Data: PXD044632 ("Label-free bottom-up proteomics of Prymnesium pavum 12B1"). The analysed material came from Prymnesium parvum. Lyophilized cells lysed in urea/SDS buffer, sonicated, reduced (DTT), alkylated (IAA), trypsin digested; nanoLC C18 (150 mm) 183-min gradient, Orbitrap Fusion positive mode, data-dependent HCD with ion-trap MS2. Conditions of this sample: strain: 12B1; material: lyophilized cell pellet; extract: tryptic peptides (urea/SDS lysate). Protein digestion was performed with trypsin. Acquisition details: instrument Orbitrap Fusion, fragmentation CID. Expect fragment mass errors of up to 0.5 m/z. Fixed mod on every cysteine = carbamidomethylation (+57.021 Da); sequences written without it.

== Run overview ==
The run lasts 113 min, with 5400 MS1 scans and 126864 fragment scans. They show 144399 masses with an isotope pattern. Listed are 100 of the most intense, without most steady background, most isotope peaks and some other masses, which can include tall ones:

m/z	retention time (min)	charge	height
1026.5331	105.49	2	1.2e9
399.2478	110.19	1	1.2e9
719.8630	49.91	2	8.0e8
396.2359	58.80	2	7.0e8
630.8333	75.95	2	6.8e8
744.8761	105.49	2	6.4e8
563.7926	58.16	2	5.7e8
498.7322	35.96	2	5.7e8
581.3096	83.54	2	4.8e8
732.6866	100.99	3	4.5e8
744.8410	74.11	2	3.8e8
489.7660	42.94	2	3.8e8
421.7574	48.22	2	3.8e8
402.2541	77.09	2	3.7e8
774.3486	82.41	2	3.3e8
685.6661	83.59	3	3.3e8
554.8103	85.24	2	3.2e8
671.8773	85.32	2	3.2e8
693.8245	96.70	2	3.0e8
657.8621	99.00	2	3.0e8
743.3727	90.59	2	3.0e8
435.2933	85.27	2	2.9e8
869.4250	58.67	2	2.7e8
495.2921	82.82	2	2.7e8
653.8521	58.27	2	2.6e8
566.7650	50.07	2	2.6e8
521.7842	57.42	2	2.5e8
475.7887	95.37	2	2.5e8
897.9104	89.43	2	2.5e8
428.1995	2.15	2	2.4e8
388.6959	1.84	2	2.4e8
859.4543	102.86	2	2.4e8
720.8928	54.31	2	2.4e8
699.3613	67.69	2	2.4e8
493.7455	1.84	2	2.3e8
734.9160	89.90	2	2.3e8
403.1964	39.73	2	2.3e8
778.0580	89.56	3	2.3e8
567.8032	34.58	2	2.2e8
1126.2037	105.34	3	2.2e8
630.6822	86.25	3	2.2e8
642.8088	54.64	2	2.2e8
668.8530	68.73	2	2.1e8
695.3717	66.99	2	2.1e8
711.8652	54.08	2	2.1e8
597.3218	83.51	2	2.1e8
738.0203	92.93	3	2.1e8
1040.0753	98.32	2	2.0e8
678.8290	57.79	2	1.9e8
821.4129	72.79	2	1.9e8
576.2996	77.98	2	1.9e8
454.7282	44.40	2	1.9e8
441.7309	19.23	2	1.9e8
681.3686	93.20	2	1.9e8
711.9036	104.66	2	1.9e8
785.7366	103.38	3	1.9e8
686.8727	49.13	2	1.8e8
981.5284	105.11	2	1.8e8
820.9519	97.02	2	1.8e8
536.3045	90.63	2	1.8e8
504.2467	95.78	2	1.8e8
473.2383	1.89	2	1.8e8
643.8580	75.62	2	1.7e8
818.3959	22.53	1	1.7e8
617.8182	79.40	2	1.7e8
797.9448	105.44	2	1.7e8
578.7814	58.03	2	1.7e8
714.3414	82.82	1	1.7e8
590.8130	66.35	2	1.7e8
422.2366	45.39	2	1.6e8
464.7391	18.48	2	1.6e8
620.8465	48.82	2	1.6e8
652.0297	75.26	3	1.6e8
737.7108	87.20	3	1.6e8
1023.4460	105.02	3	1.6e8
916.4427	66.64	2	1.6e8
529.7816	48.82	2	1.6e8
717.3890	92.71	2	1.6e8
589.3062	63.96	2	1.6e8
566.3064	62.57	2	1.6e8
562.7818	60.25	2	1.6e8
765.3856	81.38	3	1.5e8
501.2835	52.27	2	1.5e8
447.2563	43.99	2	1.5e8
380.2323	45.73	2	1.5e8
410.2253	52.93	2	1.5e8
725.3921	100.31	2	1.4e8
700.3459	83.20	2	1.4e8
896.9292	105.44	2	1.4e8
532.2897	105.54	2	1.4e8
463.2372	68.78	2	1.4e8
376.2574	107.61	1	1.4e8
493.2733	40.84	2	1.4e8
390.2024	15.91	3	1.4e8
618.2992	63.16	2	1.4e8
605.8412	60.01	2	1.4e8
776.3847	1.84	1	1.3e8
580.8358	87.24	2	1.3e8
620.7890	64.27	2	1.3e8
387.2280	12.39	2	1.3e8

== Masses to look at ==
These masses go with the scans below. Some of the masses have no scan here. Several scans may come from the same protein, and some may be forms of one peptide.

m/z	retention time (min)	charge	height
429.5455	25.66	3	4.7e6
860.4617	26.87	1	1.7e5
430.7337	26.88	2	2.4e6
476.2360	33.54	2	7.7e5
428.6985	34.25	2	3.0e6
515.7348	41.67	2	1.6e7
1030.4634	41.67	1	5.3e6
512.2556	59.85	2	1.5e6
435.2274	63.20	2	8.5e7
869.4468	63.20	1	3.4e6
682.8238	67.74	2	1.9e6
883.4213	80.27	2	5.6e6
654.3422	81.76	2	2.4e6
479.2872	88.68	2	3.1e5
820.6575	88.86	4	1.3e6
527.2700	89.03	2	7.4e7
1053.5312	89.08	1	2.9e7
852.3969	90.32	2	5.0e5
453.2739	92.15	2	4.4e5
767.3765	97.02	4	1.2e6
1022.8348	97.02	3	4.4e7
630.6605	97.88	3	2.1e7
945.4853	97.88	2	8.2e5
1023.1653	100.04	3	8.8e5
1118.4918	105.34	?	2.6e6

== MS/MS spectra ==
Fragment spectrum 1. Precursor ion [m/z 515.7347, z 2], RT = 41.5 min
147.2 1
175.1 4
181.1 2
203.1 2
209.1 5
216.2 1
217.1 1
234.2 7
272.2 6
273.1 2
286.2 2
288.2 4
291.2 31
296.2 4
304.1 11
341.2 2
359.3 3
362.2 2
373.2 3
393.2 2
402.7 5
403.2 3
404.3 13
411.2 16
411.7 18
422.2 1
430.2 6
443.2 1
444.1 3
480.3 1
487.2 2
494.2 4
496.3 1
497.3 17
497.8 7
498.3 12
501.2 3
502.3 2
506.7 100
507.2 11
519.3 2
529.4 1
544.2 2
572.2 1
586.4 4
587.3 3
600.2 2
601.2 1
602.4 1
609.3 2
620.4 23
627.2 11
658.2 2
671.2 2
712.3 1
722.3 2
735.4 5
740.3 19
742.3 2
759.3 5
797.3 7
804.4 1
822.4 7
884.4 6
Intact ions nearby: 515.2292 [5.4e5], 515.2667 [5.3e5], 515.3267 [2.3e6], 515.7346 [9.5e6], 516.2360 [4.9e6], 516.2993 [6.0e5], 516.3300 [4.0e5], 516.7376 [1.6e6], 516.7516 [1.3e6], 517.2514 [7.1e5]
What it could be:
#1 (-17.03)-QPSDTDLGSK (prob. 99%)
Protein: Uncharacterized protein (AB1Y20_017967, A0AB34JM48)
What each peak is:
- 506.7: prec-H2O++
- 291.2: y3
- 620.4: y6
- 740.3: b7
- 411.7: y8++
- 411.2: b4
- 404.3: y4
- 627.2: b6
- 822.4: y8
- 797.3: b8
- 234.2: y2
- 884.4: b9
- 735.4: y7
- 209.1: b2
- 494.2: b5-H2O
- 296.2: b3
- 501.2: y5-H2O
- 609.3: b6-H2O

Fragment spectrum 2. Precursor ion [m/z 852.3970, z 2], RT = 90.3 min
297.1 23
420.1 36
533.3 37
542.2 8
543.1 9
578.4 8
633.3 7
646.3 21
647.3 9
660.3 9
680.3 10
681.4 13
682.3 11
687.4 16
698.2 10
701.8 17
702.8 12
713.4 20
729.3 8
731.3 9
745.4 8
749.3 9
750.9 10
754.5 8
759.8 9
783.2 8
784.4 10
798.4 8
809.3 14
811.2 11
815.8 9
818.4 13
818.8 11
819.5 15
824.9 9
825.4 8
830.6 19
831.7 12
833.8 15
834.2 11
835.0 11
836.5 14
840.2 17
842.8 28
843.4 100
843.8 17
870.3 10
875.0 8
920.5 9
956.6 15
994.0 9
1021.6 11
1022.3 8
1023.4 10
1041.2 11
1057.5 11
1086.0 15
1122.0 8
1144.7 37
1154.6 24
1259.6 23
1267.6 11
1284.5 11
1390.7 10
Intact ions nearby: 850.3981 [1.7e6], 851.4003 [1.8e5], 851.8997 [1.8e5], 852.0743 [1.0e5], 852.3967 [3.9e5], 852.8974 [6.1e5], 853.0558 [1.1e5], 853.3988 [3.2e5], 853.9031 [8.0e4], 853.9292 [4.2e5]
What it could be:
#1 QGQMDSTFYIISEGK (prob. 99%)
Protein: protein-serine/threonine phosphatase (AB1Y20_009579, A0AB34K651)
What each peak is:
- 843.4: prec-H2O++
- 1144.7: y10
- 533.3: y5
- 420.1: y4
- 1259.6: y11
- 297.1: b3-NH3
- 646.3: y6
- 956.6: y8
- 809.3: y7
- 1284.5: b11
- 1267.6: b11-NH3
- 1057.5: y9
- 1390.7: y12
- 543.1: b5-NH3
- 731.3: b7-NH3
- 759.8: y13++
- 542.2: b5-H2O

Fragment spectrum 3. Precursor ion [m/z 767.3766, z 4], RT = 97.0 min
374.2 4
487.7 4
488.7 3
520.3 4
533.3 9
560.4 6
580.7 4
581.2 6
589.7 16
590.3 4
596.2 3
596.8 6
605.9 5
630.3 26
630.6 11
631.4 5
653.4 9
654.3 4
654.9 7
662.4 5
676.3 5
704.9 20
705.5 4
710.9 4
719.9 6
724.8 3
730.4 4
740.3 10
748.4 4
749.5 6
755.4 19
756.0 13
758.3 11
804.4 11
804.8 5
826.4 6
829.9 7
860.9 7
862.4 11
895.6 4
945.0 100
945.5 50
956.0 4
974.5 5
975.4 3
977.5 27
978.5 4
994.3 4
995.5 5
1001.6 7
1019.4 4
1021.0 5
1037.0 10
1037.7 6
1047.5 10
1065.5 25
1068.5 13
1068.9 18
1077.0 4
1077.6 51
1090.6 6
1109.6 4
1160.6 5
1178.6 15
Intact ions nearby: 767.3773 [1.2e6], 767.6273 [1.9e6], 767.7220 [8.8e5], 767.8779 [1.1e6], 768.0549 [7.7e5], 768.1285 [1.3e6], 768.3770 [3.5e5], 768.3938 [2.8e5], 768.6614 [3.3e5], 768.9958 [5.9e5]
What it could be:
#1 GTTTGYDQAVALPALQAGGDESLFAENNKK (prob. 90%)
Protein: Uncharacterized protein (AB1Y20_017967, A0AB34JM48)
What each peak is:
- 1077.6: y21-H2O++
- 977.5: b10-NH3
- 1065.5: b11
- 704.9: y13++
- 1178.6: b12
- 804.4: y15++
- 630.6: y18+++
- 740.3: y14++
- 1037.0: y20++
- 1047.5: b11-H2O
- 533.3: b11++
- 860.9: y16++
- 1001.6: y19++
- 581.2: b6
- 1160.6: b12-H2O
- 978.5: b10-NH3 isotope
- 994.3: b10
- 730.4: b15++

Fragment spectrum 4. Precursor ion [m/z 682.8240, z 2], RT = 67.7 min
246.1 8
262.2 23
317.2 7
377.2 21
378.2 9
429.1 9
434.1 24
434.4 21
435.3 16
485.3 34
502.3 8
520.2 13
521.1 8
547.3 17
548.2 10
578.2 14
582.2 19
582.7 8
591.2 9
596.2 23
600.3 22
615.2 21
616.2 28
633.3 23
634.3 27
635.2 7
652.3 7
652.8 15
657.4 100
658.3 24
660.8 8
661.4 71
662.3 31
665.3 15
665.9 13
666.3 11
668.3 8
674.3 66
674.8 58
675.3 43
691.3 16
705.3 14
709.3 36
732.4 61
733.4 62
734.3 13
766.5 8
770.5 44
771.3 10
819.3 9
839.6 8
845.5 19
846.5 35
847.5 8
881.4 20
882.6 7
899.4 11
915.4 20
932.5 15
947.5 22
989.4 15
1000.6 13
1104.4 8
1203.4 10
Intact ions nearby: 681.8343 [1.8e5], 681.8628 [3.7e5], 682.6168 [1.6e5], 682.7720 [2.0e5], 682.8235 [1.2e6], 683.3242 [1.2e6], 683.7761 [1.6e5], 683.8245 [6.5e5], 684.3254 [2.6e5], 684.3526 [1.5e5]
What it could be:
#1 GTEMTIANIGDSR (prob. 99%)
Protein: protein-serine/threonine phosphatase (AB1Y20_009579, A0AB34K651)
What each peak is:
- 661.4: y6
- 674.3: prec-H2O++
- 732.4: y7
- 674.8: prec-NH3++
- 662.3: y6 isotope
- 633.3: b6
- 262.2: y2
- 377.2: y3
- 434.4: y4
- 845.5: y8
- 547.3: y5
- 520.2: b5
- 502.3: b5-H2O

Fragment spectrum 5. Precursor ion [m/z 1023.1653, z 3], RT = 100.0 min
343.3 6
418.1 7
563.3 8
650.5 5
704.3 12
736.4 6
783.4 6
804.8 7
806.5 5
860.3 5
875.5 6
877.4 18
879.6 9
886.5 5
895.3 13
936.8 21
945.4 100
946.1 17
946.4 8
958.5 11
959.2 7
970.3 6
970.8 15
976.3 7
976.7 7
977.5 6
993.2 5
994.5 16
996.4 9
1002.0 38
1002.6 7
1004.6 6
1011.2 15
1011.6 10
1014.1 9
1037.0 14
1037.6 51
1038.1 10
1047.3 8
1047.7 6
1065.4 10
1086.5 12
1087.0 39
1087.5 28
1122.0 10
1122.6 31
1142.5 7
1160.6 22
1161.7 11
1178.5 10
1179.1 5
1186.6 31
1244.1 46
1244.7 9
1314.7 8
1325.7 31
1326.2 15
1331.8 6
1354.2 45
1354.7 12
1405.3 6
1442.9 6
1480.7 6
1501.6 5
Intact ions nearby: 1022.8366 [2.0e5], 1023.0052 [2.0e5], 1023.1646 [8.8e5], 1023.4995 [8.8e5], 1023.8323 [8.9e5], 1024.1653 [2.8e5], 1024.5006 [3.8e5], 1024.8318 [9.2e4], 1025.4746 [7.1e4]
What it could be:
#1 GTTTGYDQAVALPALQAGGDESLFAEN(+0.98)NKK (prob. 45%)
#2 GTTTGYDQAVALPALQAGGDESLFAENN(+0.98)KK (prob. 40%)
The peaks do not settle the modification site.
Protein: Uncharacterized protein (AB1Y20_017967, A0AB34JM48)
What each peak is (best match):
- 945.4: y18++
- 1037.6: y20++
- 1244.1: y24++
- 1354.2: y26++
- 1087.0: y21++
- 1002.0: y19++
- 1325.7: y25++
- 1122.6: y22++
- 1186.6: y23++
- 1160.6: b12-H2O
- 877.4: b9-H2O
- 994.5: b10
- 970.8: y28+++
- 895.3: b9
- 704.3: y6
- 1161.7: b12-H2O isotope
- 1065.4: b11
- 1178.5: b12
- 563.3: b6-H2O
- 1047.3: b11-H2O
- 418.1: b5
- 804.8: y15++
- 976.3: b10-H2O
- 1480.7: y14
- 343.3: b4-H2O
- 993.2: y19-H2O++

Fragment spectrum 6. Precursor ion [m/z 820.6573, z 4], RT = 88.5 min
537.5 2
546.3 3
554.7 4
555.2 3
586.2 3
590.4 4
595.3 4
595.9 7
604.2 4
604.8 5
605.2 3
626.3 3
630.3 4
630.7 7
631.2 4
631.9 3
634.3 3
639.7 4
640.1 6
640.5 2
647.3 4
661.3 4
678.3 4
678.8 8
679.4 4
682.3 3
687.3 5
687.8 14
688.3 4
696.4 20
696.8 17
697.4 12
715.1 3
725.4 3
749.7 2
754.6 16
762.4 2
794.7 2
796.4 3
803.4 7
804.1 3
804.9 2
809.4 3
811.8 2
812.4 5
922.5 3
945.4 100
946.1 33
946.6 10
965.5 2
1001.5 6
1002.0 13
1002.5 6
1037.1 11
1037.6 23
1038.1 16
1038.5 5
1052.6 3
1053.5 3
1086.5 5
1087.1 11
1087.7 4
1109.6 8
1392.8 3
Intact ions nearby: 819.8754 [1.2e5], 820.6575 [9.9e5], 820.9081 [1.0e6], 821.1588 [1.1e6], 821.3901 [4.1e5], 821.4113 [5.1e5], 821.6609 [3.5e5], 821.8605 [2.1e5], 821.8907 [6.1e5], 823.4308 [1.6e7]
What it could be:
#1 GRGTTTGYDQAVALPALQAGGDESLFAENNKK (prob. 90%)
Protein: Uncharacterized protein (AB1Y20_017967, A0AB34JM48)
What each peak is:
- 945.4: y18++
- 1037.6: b10
- 696.4: b14++
- 1037.1: y20++
- 1001.5: y19++

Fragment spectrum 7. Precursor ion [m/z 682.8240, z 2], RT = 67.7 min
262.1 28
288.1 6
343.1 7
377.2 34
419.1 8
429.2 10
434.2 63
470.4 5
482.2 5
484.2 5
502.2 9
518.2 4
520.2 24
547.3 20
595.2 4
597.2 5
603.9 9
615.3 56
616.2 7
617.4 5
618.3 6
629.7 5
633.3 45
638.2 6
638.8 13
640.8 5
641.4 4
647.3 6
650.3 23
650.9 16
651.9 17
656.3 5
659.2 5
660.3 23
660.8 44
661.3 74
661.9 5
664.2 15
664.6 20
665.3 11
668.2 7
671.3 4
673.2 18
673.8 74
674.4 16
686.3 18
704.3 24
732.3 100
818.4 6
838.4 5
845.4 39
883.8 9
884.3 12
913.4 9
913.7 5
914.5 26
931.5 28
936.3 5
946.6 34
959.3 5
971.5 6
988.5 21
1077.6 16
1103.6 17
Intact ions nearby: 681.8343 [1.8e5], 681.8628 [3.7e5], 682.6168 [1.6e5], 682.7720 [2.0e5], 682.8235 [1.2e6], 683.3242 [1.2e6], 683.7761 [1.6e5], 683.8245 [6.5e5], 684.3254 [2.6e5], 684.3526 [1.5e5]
The same precursor as scan 4 and at about the same time. The peaks in common include scan 4's b6, y2, y3, y4, y5, y6, y7 and y8.
What it could be:
#1 GTEMTIANIGDSR (prob. 99%)
Protein: protein-serine/threonine phosphatase (AB1Y20_009579, A0AB34K651)
What each peak is:
- 732.3: y7
- 673.8: prec-H2O++
- 661.3: y6
- 434.2: y4
- 615.3: b6-H2O
- 633.3: b6
- 845.4: y8
- 946.6: y9
- 377.2: y3
- 262.1: y2
- 931.5: b9
- 914.5: b9-NH3
- 704.3: b7
- 520.2: b5
- 988.5: b10
- 547.3: y5
- 686.3: b7-H2O
- 1103.6: b11
- 1077.6: y10
- 502.2: b5-H2O
- 913.4: b9-H2O
- 603.9: y11++
- 419.1: b4
- 616.2: b6-H2O isotope
- 818.4: b8
- 288.1: b3
- 971.5: b10-NH3

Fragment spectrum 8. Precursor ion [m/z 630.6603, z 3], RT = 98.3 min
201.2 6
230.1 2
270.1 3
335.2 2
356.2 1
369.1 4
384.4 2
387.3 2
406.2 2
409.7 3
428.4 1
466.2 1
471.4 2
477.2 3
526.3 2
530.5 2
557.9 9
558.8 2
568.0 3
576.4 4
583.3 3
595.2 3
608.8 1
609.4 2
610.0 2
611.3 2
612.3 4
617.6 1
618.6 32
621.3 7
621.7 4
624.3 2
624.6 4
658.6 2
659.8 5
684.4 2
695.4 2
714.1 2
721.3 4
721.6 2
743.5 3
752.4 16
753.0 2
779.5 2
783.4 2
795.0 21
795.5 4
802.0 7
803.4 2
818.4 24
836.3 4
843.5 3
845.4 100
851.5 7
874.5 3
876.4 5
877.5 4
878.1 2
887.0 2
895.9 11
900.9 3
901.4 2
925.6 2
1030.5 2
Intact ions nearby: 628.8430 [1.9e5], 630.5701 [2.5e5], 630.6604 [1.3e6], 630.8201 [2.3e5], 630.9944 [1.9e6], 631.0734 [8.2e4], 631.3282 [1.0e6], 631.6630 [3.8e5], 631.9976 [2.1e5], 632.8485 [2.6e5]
What it could be:
#1 VTSVNAELGEFGGVFVHK (prob. 99%)
Protein: Uncharacterized protein (AB1Y20_017967, A0AB34JM48)
What each peak is:
- 845.4: y16++
- 795.0: b16-H2O++
- 752.4: y14++
- 895.9: y17++
- 557.9: y16-H2O+++
- 802.0: y15++
- 201.2: b2
- 659.8: y12++
- 369.1: b4-H2O
- 270.1: b3-H2O
- 743.5: y7
- 595.2: y11++
- 695.4: y13++
- 684.4: b7-NH3

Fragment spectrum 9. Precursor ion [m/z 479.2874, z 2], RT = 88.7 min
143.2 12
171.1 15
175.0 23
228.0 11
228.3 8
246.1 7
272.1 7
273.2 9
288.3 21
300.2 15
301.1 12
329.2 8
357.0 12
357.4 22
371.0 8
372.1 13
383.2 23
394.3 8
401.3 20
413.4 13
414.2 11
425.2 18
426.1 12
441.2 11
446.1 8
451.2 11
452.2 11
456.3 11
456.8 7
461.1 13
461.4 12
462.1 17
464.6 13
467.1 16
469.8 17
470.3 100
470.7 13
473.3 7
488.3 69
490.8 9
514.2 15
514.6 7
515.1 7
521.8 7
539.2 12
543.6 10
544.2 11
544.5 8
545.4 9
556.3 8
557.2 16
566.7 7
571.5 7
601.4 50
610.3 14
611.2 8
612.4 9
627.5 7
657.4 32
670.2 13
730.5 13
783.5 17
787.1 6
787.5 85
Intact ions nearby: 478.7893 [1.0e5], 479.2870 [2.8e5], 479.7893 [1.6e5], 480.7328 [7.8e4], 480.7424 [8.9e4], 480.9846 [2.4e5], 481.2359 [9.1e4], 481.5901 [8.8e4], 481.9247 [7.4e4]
What it could be:
#1 GLGELSLLR (prob. 99%)
Protein: XRRM domain-containing protein (AB1Y20_013050, A0AB34IKJ8)
What each peak is:
- 787.5: y7
- 488.3: y4
- 601.4: y5
- 175.0: y1
- 383.2: y3-H2O
- 288.3: y2
- 401.3: y3
- 783.5: b8
- 557.2: b6
- 171.1: b2
- 730.5: y6
- 670.2: b7
- 143.2: a2
- 539.2: b6-H2O
- 357.0: b4 or y6-H2O++
- 228.0: b3
- 329.2: a4
- 394.3: y7++

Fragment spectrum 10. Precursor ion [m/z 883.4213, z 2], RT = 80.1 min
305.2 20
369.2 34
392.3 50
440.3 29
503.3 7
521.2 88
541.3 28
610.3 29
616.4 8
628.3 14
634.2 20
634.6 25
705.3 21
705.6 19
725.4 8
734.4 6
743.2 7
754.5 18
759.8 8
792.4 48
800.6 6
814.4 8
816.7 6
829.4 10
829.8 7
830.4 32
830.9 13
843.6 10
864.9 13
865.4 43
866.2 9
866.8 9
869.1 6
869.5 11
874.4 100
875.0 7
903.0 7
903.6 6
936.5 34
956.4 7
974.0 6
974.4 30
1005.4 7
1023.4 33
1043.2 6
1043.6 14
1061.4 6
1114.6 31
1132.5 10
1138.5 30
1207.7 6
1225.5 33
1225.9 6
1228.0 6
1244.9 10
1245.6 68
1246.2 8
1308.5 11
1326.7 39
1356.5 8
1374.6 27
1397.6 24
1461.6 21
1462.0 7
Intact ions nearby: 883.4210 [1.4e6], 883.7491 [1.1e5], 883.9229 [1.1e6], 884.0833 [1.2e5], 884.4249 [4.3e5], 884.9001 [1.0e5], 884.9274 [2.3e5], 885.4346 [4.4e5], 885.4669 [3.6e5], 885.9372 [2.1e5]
What it could be:
#1 (+27.99)-NLIATSDSGSSAIESGTK (prob. 90%)
Protein: Uncharacterized protein (AB1Y20_017967, A0AB34JM48)
What each peak is:
- 874.4: prec-H2O++
- 521.2: y5
- 1245.6: b13
- 392.3: y4
- 792.4: y8
- 1326.7: y14
- 936.5: y10
- 369.2: b3
- 1023.4: y11
- 1225.5: y13
- 830.4: b8
- 1114.6: b12-H2O
- 1138.5: y12
- 974.4: b10
- 440.3: b4
- 610.3: b6-H2O
- 541.3: b5
- 1374.6: b14
- 1397.6: y15
- 1461.6: b15
- 705.3: y7
- 305.2: y3
- 634.2: y6
- 628.3: b6
- 1308.5: y14-H2O
- 1132.5: b12
- 616.4: y6-H2O
- 725.4: b7-H2O
- 1356.5: b14-H2O
- 1005.4: y11-H2O
- 956.4: b10-H2O
- 1061.4: b11

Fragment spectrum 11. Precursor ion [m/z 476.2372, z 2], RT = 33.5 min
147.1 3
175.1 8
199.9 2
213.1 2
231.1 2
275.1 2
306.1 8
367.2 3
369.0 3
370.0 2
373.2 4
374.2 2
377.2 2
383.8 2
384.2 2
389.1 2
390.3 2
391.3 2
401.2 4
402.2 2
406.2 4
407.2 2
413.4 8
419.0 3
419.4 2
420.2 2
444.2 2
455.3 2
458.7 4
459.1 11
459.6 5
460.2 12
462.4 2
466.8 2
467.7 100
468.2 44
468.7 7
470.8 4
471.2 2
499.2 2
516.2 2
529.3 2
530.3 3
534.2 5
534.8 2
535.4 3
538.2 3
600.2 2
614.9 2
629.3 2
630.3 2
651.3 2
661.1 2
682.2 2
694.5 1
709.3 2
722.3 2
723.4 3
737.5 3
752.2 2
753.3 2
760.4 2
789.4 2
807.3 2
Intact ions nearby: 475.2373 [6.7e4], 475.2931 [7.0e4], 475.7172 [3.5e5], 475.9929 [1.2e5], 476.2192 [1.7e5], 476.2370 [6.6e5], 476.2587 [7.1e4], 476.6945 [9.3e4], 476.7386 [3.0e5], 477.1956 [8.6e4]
What it could be: unassigned

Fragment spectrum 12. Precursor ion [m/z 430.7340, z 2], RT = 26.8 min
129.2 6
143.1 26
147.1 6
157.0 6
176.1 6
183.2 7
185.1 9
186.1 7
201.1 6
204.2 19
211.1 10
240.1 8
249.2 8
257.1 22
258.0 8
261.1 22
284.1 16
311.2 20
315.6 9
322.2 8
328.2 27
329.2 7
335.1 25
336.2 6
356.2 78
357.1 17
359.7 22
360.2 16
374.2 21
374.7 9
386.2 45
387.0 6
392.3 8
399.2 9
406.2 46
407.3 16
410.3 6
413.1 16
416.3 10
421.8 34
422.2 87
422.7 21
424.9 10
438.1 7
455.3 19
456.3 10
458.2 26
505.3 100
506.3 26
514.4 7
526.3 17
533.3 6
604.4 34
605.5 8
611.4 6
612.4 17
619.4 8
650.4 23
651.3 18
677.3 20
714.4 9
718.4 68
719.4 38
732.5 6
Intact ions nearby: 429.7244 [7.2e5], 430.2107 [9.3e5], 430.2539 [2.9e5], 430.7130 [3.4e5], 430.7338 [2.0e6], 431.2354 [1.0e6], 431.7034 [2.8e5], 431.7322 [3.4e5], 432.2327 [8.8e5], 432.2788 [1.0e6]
What it could be:
#1 AANVVAMGK (prob. 99%)
Protein: protein-serine/threonine phosphatase (AB1Y20_009579, A0AB34K651)
What each peak is:
- 505.3: y5
- 356.2: b4
- 718.4: y7
- 406.2: y4
- 719.4: y7 isotope
- 421.8: prec-H2O++
- 604.4: y6
- 328.2: a4
- 506.3: y5 isotope
- 143.1: b2
- 335.1: y3
- 359.7: y7++
- 257.1: b3
- 204.2: y2
- 455.3: b5
- 526.3: b6
- 357.1: b4 isotope
- 407.3: y4 isotope
- 714.4: b8
- 605.5: y6 isotope
- 240.1: b3-NH3
- 147.1: y1
- 129.2: y1-H2O

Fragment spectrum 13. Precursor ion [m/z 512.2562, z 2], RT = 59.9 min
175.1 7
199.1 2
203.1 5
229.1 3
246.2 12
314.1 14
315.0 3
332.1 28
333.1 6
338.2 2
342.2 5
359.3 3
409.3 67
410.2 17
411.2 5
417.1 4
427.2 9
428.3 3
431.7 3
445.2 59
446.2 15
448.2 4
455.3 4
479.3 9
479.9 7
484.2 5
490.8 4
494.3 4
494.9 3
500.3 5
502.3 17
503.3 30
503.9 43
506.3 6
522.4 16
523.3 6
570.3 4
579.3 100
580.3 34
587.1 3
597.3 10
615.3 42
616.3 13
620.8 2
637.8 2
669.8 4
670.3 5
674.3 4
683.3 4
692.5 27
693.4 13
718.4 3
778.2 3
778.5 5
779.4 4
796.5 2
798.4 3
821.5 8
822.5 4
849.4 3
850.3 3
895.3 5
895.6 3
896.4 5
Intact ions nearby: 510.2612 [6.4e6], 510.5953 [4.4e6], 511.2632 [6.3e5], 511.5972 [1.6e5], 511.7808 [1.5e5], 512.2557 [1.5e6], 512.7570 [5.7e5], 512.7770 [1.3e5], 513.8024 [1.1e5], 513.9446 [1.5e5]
What it could be:
#1 DSELGIYAR (prob. 99%)
Protein: protein-serine/threonine phosphatase (AB1Y20_009579, A0AB34K651)
What each peak is:
- 579.3: y5
- 409.3: y3
- 445.2: b4
- 615.3: b6
- 580.3: y5 isotope
- 503.3: prec-H2O++
- 332.1: b3
- 692.5: y6
- 502.3: b5
- 410.2: y3 isotope
- 522.4: y4
- 446.2: b4 isotope
- 314.1: b3-H2O
- 616.3: b6 isotope
- 693.4: y6 isotope
- 246.2: y2
- 597.3: b6-H2O
- 427.2: b4-H2O
- 821.5: y7
- 523.3: y4 isotope
- 484.2: b5-H2O
- 203.1: b2
- 822.5: y7 isotope
- 849.4: b8
- 428.3: b4-H2O isotope

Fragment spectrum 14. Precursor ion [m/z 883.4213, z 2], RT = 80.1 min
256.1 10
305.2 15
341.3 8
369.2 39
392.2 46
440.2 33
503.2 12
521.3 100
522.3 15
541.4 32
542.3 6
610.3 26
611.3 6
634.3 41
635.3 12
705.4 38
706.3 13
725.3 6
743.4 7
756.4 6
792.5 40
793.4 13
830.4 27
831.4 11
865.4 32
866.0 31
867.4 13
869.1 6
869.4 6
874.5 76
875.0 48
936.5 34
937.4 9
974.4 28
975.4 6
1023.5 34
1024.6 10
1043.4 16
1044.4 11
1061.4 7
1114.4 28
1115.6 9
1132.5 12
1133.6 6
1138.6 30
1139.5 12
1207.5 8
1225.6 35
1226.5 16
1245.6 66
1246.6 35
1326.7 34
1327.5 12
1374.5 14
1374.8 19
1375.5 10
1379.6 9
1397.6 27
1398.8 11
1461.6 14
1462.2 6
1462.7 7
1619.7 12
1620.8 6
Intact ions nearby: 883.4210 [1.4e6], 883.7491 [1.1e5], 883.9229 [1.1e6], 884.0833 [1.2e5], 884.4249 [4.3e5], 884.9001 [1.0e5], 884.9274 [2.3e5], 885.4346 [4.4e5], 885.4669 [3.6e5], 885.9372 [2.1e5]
Same precursor as scan 10 and at about the same time. Recurring here: scan 10's y7, y8, y10, y11, y12, y13, y14 and y15.
What it could be:
#1 (+27.99)-NLIATSDSGSSAIESGTK (prob. 90%)
Protein: Uncharacterized protein (AB1Y20_017967, A0AB34JM48)
What each peak is:
- 521.3: y5
- 874.5: prec-H2O++
- 1245.6: b13
- 392.2: y4
- 634.3: y6
- 792.5: y8
- 369.2: b3
- 705.4: y7
- 1225.6: y13
- 1246.6: b13 isotope
- 936.5: y10
- 1326.7: y14
- 1023.5: y11
- 440.2: b4
- 541.4: b5
- 1138.6: y12
- 974.4: b10
- 830.4: b8
- 1397.6: y15
- 610.3: b6-H2O
- 1374.8: b14
- 1226.5: y13 isotope
- 305.2: y3
- 522.3: y5 isotope
- 1461.6: b15
- 793.4: y8 isotope
- 706.3: y7 isotope
- 1139.5: y12 isotope
- 503.2: y5-H2O or y11-H2O++
- 1619.7: b17
- 635.3: y6 isotope
- 1132.5: b12
- 1327.5: y14 isotope
- 1398.8: y15 isotope
- 831.4: b8 isotope
- 1024.6: y11 isotope
- 256.1: b2
- 937.4: y10 isotope
- 1379.6: y15-H2O
- 341.3: a3
- 1207.5: y13-H2O
- 743.4: b7
- 1061.4: b11
- 725.3: b7-H2O
- 975.4: b10 isotope
- 869.4: b9-H2O
- 1620.8: b17 isotope
- 1133.6: b12 isotope
- 542.3: b5 isotope

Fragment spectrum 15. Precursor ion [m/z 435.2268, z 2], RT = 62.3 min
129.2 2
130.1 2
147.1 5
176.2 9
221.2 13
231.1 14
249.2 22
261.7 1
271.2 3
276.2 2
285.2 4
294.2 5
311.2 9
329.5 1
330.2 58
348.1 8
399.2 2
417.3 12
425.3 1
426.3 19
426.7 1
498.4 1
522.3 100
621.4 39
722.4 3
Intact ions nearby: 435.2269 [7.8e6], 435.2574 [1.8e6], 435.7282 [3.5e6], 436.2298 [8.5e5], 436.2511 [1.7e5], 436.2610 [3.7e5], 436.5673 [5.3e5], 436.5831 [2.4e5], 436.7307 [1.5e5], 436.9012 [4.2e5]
What it could be:
#1 FTVPSYR (prob. 98%)
Protein: Uncharacterized protein (AB1Y20_017967, A0AB34JM48)
What each peak is:
- 522.3: y4
- 330.2: b3-H2O
- 621.4: y5
- 249.2: b2
- 426.3: prec-H2O++
- 231.1: b2-H2O
- 221.2: a2
- 417.3: a4
- 311.2: y5++
- 348.1: b3
- 722.4: y6
- 425.3: y3

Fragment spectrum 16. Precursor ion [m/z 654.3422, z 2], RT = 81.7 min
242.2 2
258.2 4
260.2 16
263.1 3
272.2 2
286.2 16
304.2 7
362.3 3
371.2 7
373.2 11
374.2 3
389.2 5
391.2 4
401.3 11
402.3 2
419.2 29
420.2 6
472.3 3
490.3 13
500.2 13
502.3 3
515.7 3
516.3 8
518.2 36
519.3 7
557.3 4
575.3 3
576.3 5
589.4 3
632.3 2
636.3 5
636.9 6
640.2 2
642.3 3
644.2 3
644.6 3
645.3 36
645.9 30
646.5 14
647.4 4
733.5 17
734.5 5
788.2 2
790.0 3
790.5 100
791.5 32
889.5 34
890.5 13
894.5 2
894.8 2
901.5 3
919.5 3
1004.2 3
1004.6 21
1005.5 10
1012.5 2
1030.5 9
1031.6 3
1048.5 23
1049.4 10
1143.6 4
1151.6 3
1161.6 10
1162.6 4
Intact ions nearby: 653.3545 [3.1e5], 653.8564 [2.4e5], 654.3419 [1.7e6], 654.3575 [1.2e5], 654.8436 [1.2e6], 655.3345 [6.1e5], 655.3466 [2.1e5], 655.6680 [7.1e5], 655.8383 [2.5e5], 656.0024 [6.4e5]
What it could be:
#1 (+27.99)-KFDVGSGSIELK (prob. 90%)
Protein: Uncharacterized protein (AB1Y20_017967, A0AB34JM48)
What each peak is:
- 790.5: y8
- 518.2: b4
- 645.3: prec-H2O++
- 889.5: y9
- 791.5: y8 isotope
- 419.2: b3
- 1048.5: b10
- 1004.6: y10
- 733.5: y7
- 286.2: b2-H2O
- 260.2: y2
- 646.5: y6
- 490.3: a4
- 500.2: b4-H2O
- 890.5: y9 isotope
- 401.3: b3-H2O
- 1049.4: b10 isotope
- 1161.6: b11
- 1005.5: y10 isotope
- 1030.5: b10-H2O
- 371.2: y3-H2O
- 304.2: b2
- 519.3: b4 isotope
- 420.2: b3 isotope
- 734.5: y7 isotope
- 389.2: y3
- 576.3: y11++
- 1143.6: b11-H2O
- 647.4: y6 isotope
- 1162.6: b11 isotope
- 557.3: b5-H2O
- 391.2: a3
- 901.5: b9-H2O
- 919.5: b9
- 1151.6: y11
- 575.3: b5
- 589.4: y5
- 502.3: y4
- 242.2: y2-H2O

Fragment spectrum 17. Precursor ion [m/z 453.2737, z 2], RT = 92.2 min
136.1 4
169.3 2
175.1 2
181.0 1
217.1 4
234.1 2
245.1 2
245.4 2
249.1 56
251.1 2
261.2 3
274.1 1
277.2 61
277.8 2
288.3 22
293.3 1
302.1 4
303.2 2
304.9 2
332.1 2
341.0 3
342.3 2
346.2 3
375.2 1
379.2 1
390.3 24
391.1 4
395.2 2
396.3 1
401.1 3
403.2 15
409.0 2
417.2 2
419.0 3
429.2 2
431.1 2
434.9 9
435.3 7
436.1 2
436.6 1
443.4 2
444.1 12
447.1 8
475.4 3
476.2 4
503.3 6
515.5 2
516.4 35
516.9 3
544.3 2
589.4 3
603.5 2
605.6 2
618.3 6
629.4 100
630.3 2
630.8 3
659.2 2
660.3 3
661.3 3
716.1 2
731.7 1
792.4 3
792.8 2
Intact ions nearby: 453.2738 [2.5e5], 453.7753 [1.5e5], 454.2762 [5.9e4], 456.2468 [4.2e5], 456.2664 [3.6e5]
What it could be:
#1 LYLIDLR (prob. 99%)
Protein: FHA domain-containing protein (AB1Y20_004157, A0AB34J5X4)
What each peak is:
- 629.4: y5
- 277.2: b2
- 249.1: a2
- 516.4: y4
- 390.3: b3
- 288.3: y2
- 403.2: y3
- 444.1: prec-H2O++
- 618.3: b5
- 503.3: b4
- 391.1: b3 isotope
- 136.1: immonium Y
- 792.4: y6
- 475.4: a4
- 630.3: y5 isotope

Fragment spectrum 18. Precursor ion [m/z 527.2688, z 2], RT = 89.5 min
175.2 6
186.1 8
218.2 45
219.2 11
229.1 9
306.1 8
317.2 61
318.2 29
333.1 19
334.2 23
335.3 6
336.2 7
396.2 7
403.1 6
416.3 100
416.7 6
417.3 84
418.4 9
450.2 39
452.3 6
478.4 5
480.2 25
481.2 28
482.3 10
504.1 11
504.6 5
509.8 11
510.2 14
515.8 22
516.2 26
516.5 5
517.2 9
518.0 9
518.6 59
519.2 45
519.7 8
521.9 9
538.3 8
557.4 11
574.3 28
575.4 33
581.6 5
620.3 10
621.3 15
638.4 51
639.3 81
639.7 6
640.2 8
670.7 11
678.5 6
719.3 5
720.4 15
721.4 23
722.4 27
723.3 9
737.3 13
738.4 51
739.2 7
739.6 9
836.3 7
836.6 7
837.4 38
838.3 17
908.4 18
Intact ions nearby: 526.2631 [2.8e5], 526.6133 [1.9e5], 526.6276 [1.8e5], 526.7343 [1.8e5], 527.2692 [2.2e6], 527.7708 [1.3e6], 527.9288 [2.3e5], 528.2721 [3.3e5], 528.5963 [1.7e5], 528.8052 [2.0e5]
What it could be:
#1 GQFFGTVVAQ (prob. 99%)
Protein: Uncharacterized protein (AB1Y20_017967, A0AB34JM48)
What each peak is:
- 416.3: y4
- 317.2: y3
- 518.6: prec-H2O++
- 638.4: b6
- 218.2: y2
- 574.3: y6
- 480.2: b4
- 721.4: y7
- 333.1: b3
- 720.4: b7-NH3
- 621.3: b6-NH3
- 737.3: b7
- 620.3: b6-H2O
- 186.1: b2
- 836.3: b8
- 452.3: a4
- 719.3: b7-H2O

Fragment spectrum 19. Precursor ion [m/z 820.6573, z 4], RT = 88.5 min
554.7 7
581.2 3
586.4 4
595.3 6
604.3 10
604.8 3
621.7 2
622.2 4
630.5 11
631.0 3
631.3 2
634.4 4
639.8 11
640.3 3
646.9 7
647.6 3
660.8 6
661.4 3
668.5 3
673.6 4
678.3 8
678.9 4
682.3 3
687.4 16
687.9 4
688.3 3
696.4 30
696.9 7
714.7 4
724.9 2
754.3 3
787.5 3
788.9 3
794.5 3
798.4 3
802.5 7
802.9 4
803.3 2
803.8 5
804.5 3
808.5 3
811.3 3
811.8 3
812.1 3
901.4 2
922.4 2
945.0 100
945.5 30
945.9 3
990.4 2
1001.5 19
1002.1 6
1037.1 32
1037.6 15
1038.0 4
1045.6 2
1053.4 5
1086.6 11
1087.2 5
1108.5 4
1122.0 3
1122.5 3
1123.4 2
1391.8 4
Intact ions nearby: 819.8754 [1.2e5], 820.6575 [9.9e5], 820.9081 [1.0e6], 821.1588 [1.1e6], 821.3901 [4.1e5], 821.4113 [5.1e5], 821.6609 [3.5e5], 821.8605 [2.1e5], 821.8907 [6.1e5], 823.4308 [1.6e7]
Same precursor as scan 6 and at about the same time. Recurring here: that scan's b10, b14++, y18++, y19++ and y20++.
What it could be:
#1 GRGTTTGYDQAVALPALQAGGDESLFAENNKK (prob. 90%)
Protein: Uncharacterized protein (AB1Y20_017967, A0AB34JM48)
What each peak is:
- 945.0: y18++
- 1037.1: y20++
- 696.4: b14++
- 1001.5: y19++
- 687.4: b14-H2O++
- 1037.6: b10
- 1086.6: y21++
- 630.5: y18+++
- 639.8: b13++
- 604.3: b12++
- 1108.5: b11
- 794.5: b8

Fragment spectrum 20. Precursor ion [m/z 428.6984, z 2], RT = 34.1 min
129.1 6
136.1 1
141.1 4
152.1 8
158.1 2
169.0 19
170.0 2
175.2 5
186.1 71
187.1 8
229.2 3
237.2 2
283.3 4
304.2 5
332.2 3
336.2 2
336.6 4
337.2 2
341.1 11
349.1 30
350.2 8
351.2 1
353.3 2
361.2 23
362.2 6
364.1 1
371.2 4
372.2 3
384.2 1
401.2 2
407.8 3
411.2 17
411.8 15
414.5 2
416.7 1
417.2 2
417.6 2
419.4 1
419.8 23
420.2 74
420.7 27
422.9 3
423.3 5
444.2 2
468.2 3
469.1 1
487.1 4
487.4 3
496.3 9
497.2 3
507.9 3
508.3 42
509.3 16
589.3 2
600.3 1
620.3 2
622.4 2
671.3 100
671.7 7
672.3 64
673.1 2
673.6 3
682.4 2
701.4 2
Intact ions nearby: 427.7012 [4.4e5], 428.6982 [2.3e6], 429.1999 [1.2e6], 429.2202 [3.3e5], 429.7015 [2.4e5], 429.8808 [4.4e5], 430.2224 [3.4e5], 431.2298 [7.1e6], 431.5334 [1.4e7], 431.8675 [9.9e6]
What it could be:
#1 GQYFGER (prob. 99%)
Protein: protein-serine/threonine phosphatase (AB1Y20_009579, A0AB34K651)
What each peak is:
- 671.3: y5
- 186.1: b2
- 508.3: y4
- 349.1: b3
- 361.2: y3
- 419.8: prec-H2O++
- 169.0: b2-NH3
- 509.3: y4 isotope
- 496.3: b4
- 350.2: b3 isotope
- 362.2: y3 isotope
- 304.2: y2
- 175.2: y1
- 497.2: b4 isotope
- 332.2: b3-NH3

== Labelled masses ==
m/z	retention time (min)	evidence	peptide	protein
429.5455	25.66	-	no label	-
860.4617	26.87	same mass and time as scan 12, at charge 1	AANVVAMGK	protein-serine/threonine phosphatase (A0AB34K651)
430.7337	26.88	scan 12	AANVVAMGK	protein-serine/threonine phosphatase (A0AB34K651)
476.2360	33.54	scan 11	no label	-
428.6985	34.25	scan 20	GQYFGER	protein-serine/threonine phosphatase (A0AB34K651)
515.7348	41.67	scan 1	(-17.03)-QPSDTDLGSK	Uncharacterized protein (A0AB34JM48)
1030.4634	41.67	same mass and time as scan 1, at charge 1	(-17.03)-QPSDTDLGSK	Uncharacterized protein (A0AB34JM48)
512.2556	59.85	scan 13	DSELGIYAR	protein-serine/threonine phosphatase (A0AB34K651)
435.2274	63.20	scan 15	FTVPSYR	Uncharacterized protein (A0AB34JM48)
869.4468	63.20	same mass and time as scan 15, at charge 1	FTVPSYR	Uncharacterized protein (A0AB34JM48)
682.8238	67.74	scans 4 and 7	GTEMTIANIGDSR	protein-serine/threonine phosphatase (A0AB34K651)
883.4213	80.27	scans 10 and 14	(+27.99)-NLIATSDSGSSAIESGTK	Uncharacterized protein (A0AB34JM48)
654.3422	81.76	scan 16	(+27.99)-KFDVGSGSIELK	Uncharacterized protein (A0AB34JM48)
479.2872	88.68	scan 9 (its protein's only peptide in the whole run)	GLGELSLLR	XRRM domain-containing protein (A0AB34IKJ8) (rests on one peptide)
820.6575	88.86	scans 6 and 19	GRGTTTGYDQAVALPALQAGGDESLFAENNKK	Uncharacterized protein (A0AB34JM48)
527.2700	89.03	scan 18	GQFFGTVVAQ	Uncharacterized protein (A0AB34JM48)
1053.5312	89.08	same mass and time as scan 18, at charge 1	GQFFGTVVAQ	Uncharacterized protein (A0AB34JM48)
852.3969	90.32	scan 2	QGQMDSTFYIISEGK	protein-serine/threonine phosphatase (A0AB34K651)
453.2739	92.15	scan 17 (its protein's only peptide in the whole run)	LYLIDLR	FHA domain-containing protein (A0AB34J5X4) (rests on one peptide)
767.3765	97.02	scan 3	GTTTGYDQAVALPALQAGGDESLFAENNKK	Uncharacterized protein (A0AB34JM48)
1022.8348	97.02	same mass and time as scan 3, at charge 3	GTTTGYDQAVALPALQAGGDESLFAENNKK	Uncharacterized protein (A0AB34JM48)
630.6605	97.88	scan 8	VTSVNAELGEFGGVFVHK	Uncharacterized protein (A0AB34JM48)
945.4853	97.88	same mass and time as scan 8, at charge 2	VTSVNAELGEFGGVFVHK	Uncharacterized protein (A0AB34JM48)
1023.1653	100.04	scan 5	GTTTGYDQAVALPALQAGGDESLFAEN(+0.98)NKK (site uncertain)	Uncharacterized protein (A0AB34JM48)
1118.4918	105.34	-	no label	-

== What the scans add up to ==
- Scans 1, 3, 5, 6, 8, 10, 14, 15, 16, 18 and 19: 8 peptides of Uncharacterized protein (AB1Y20_017967, A0AB34JM48). These scans cover residues 187-204, 209-215, 224-294 and 303-312 of its 312 residues.
- Scans 2, 4, 7, 12, 13 and 20: 5 peptides of protein-serine/threonine phosphatase (AB1Y20_009579, A0AB34K651). These scans cover residues 207-219, 646-660, 679-685, 694-702 and 960-968 of its 1066 residues.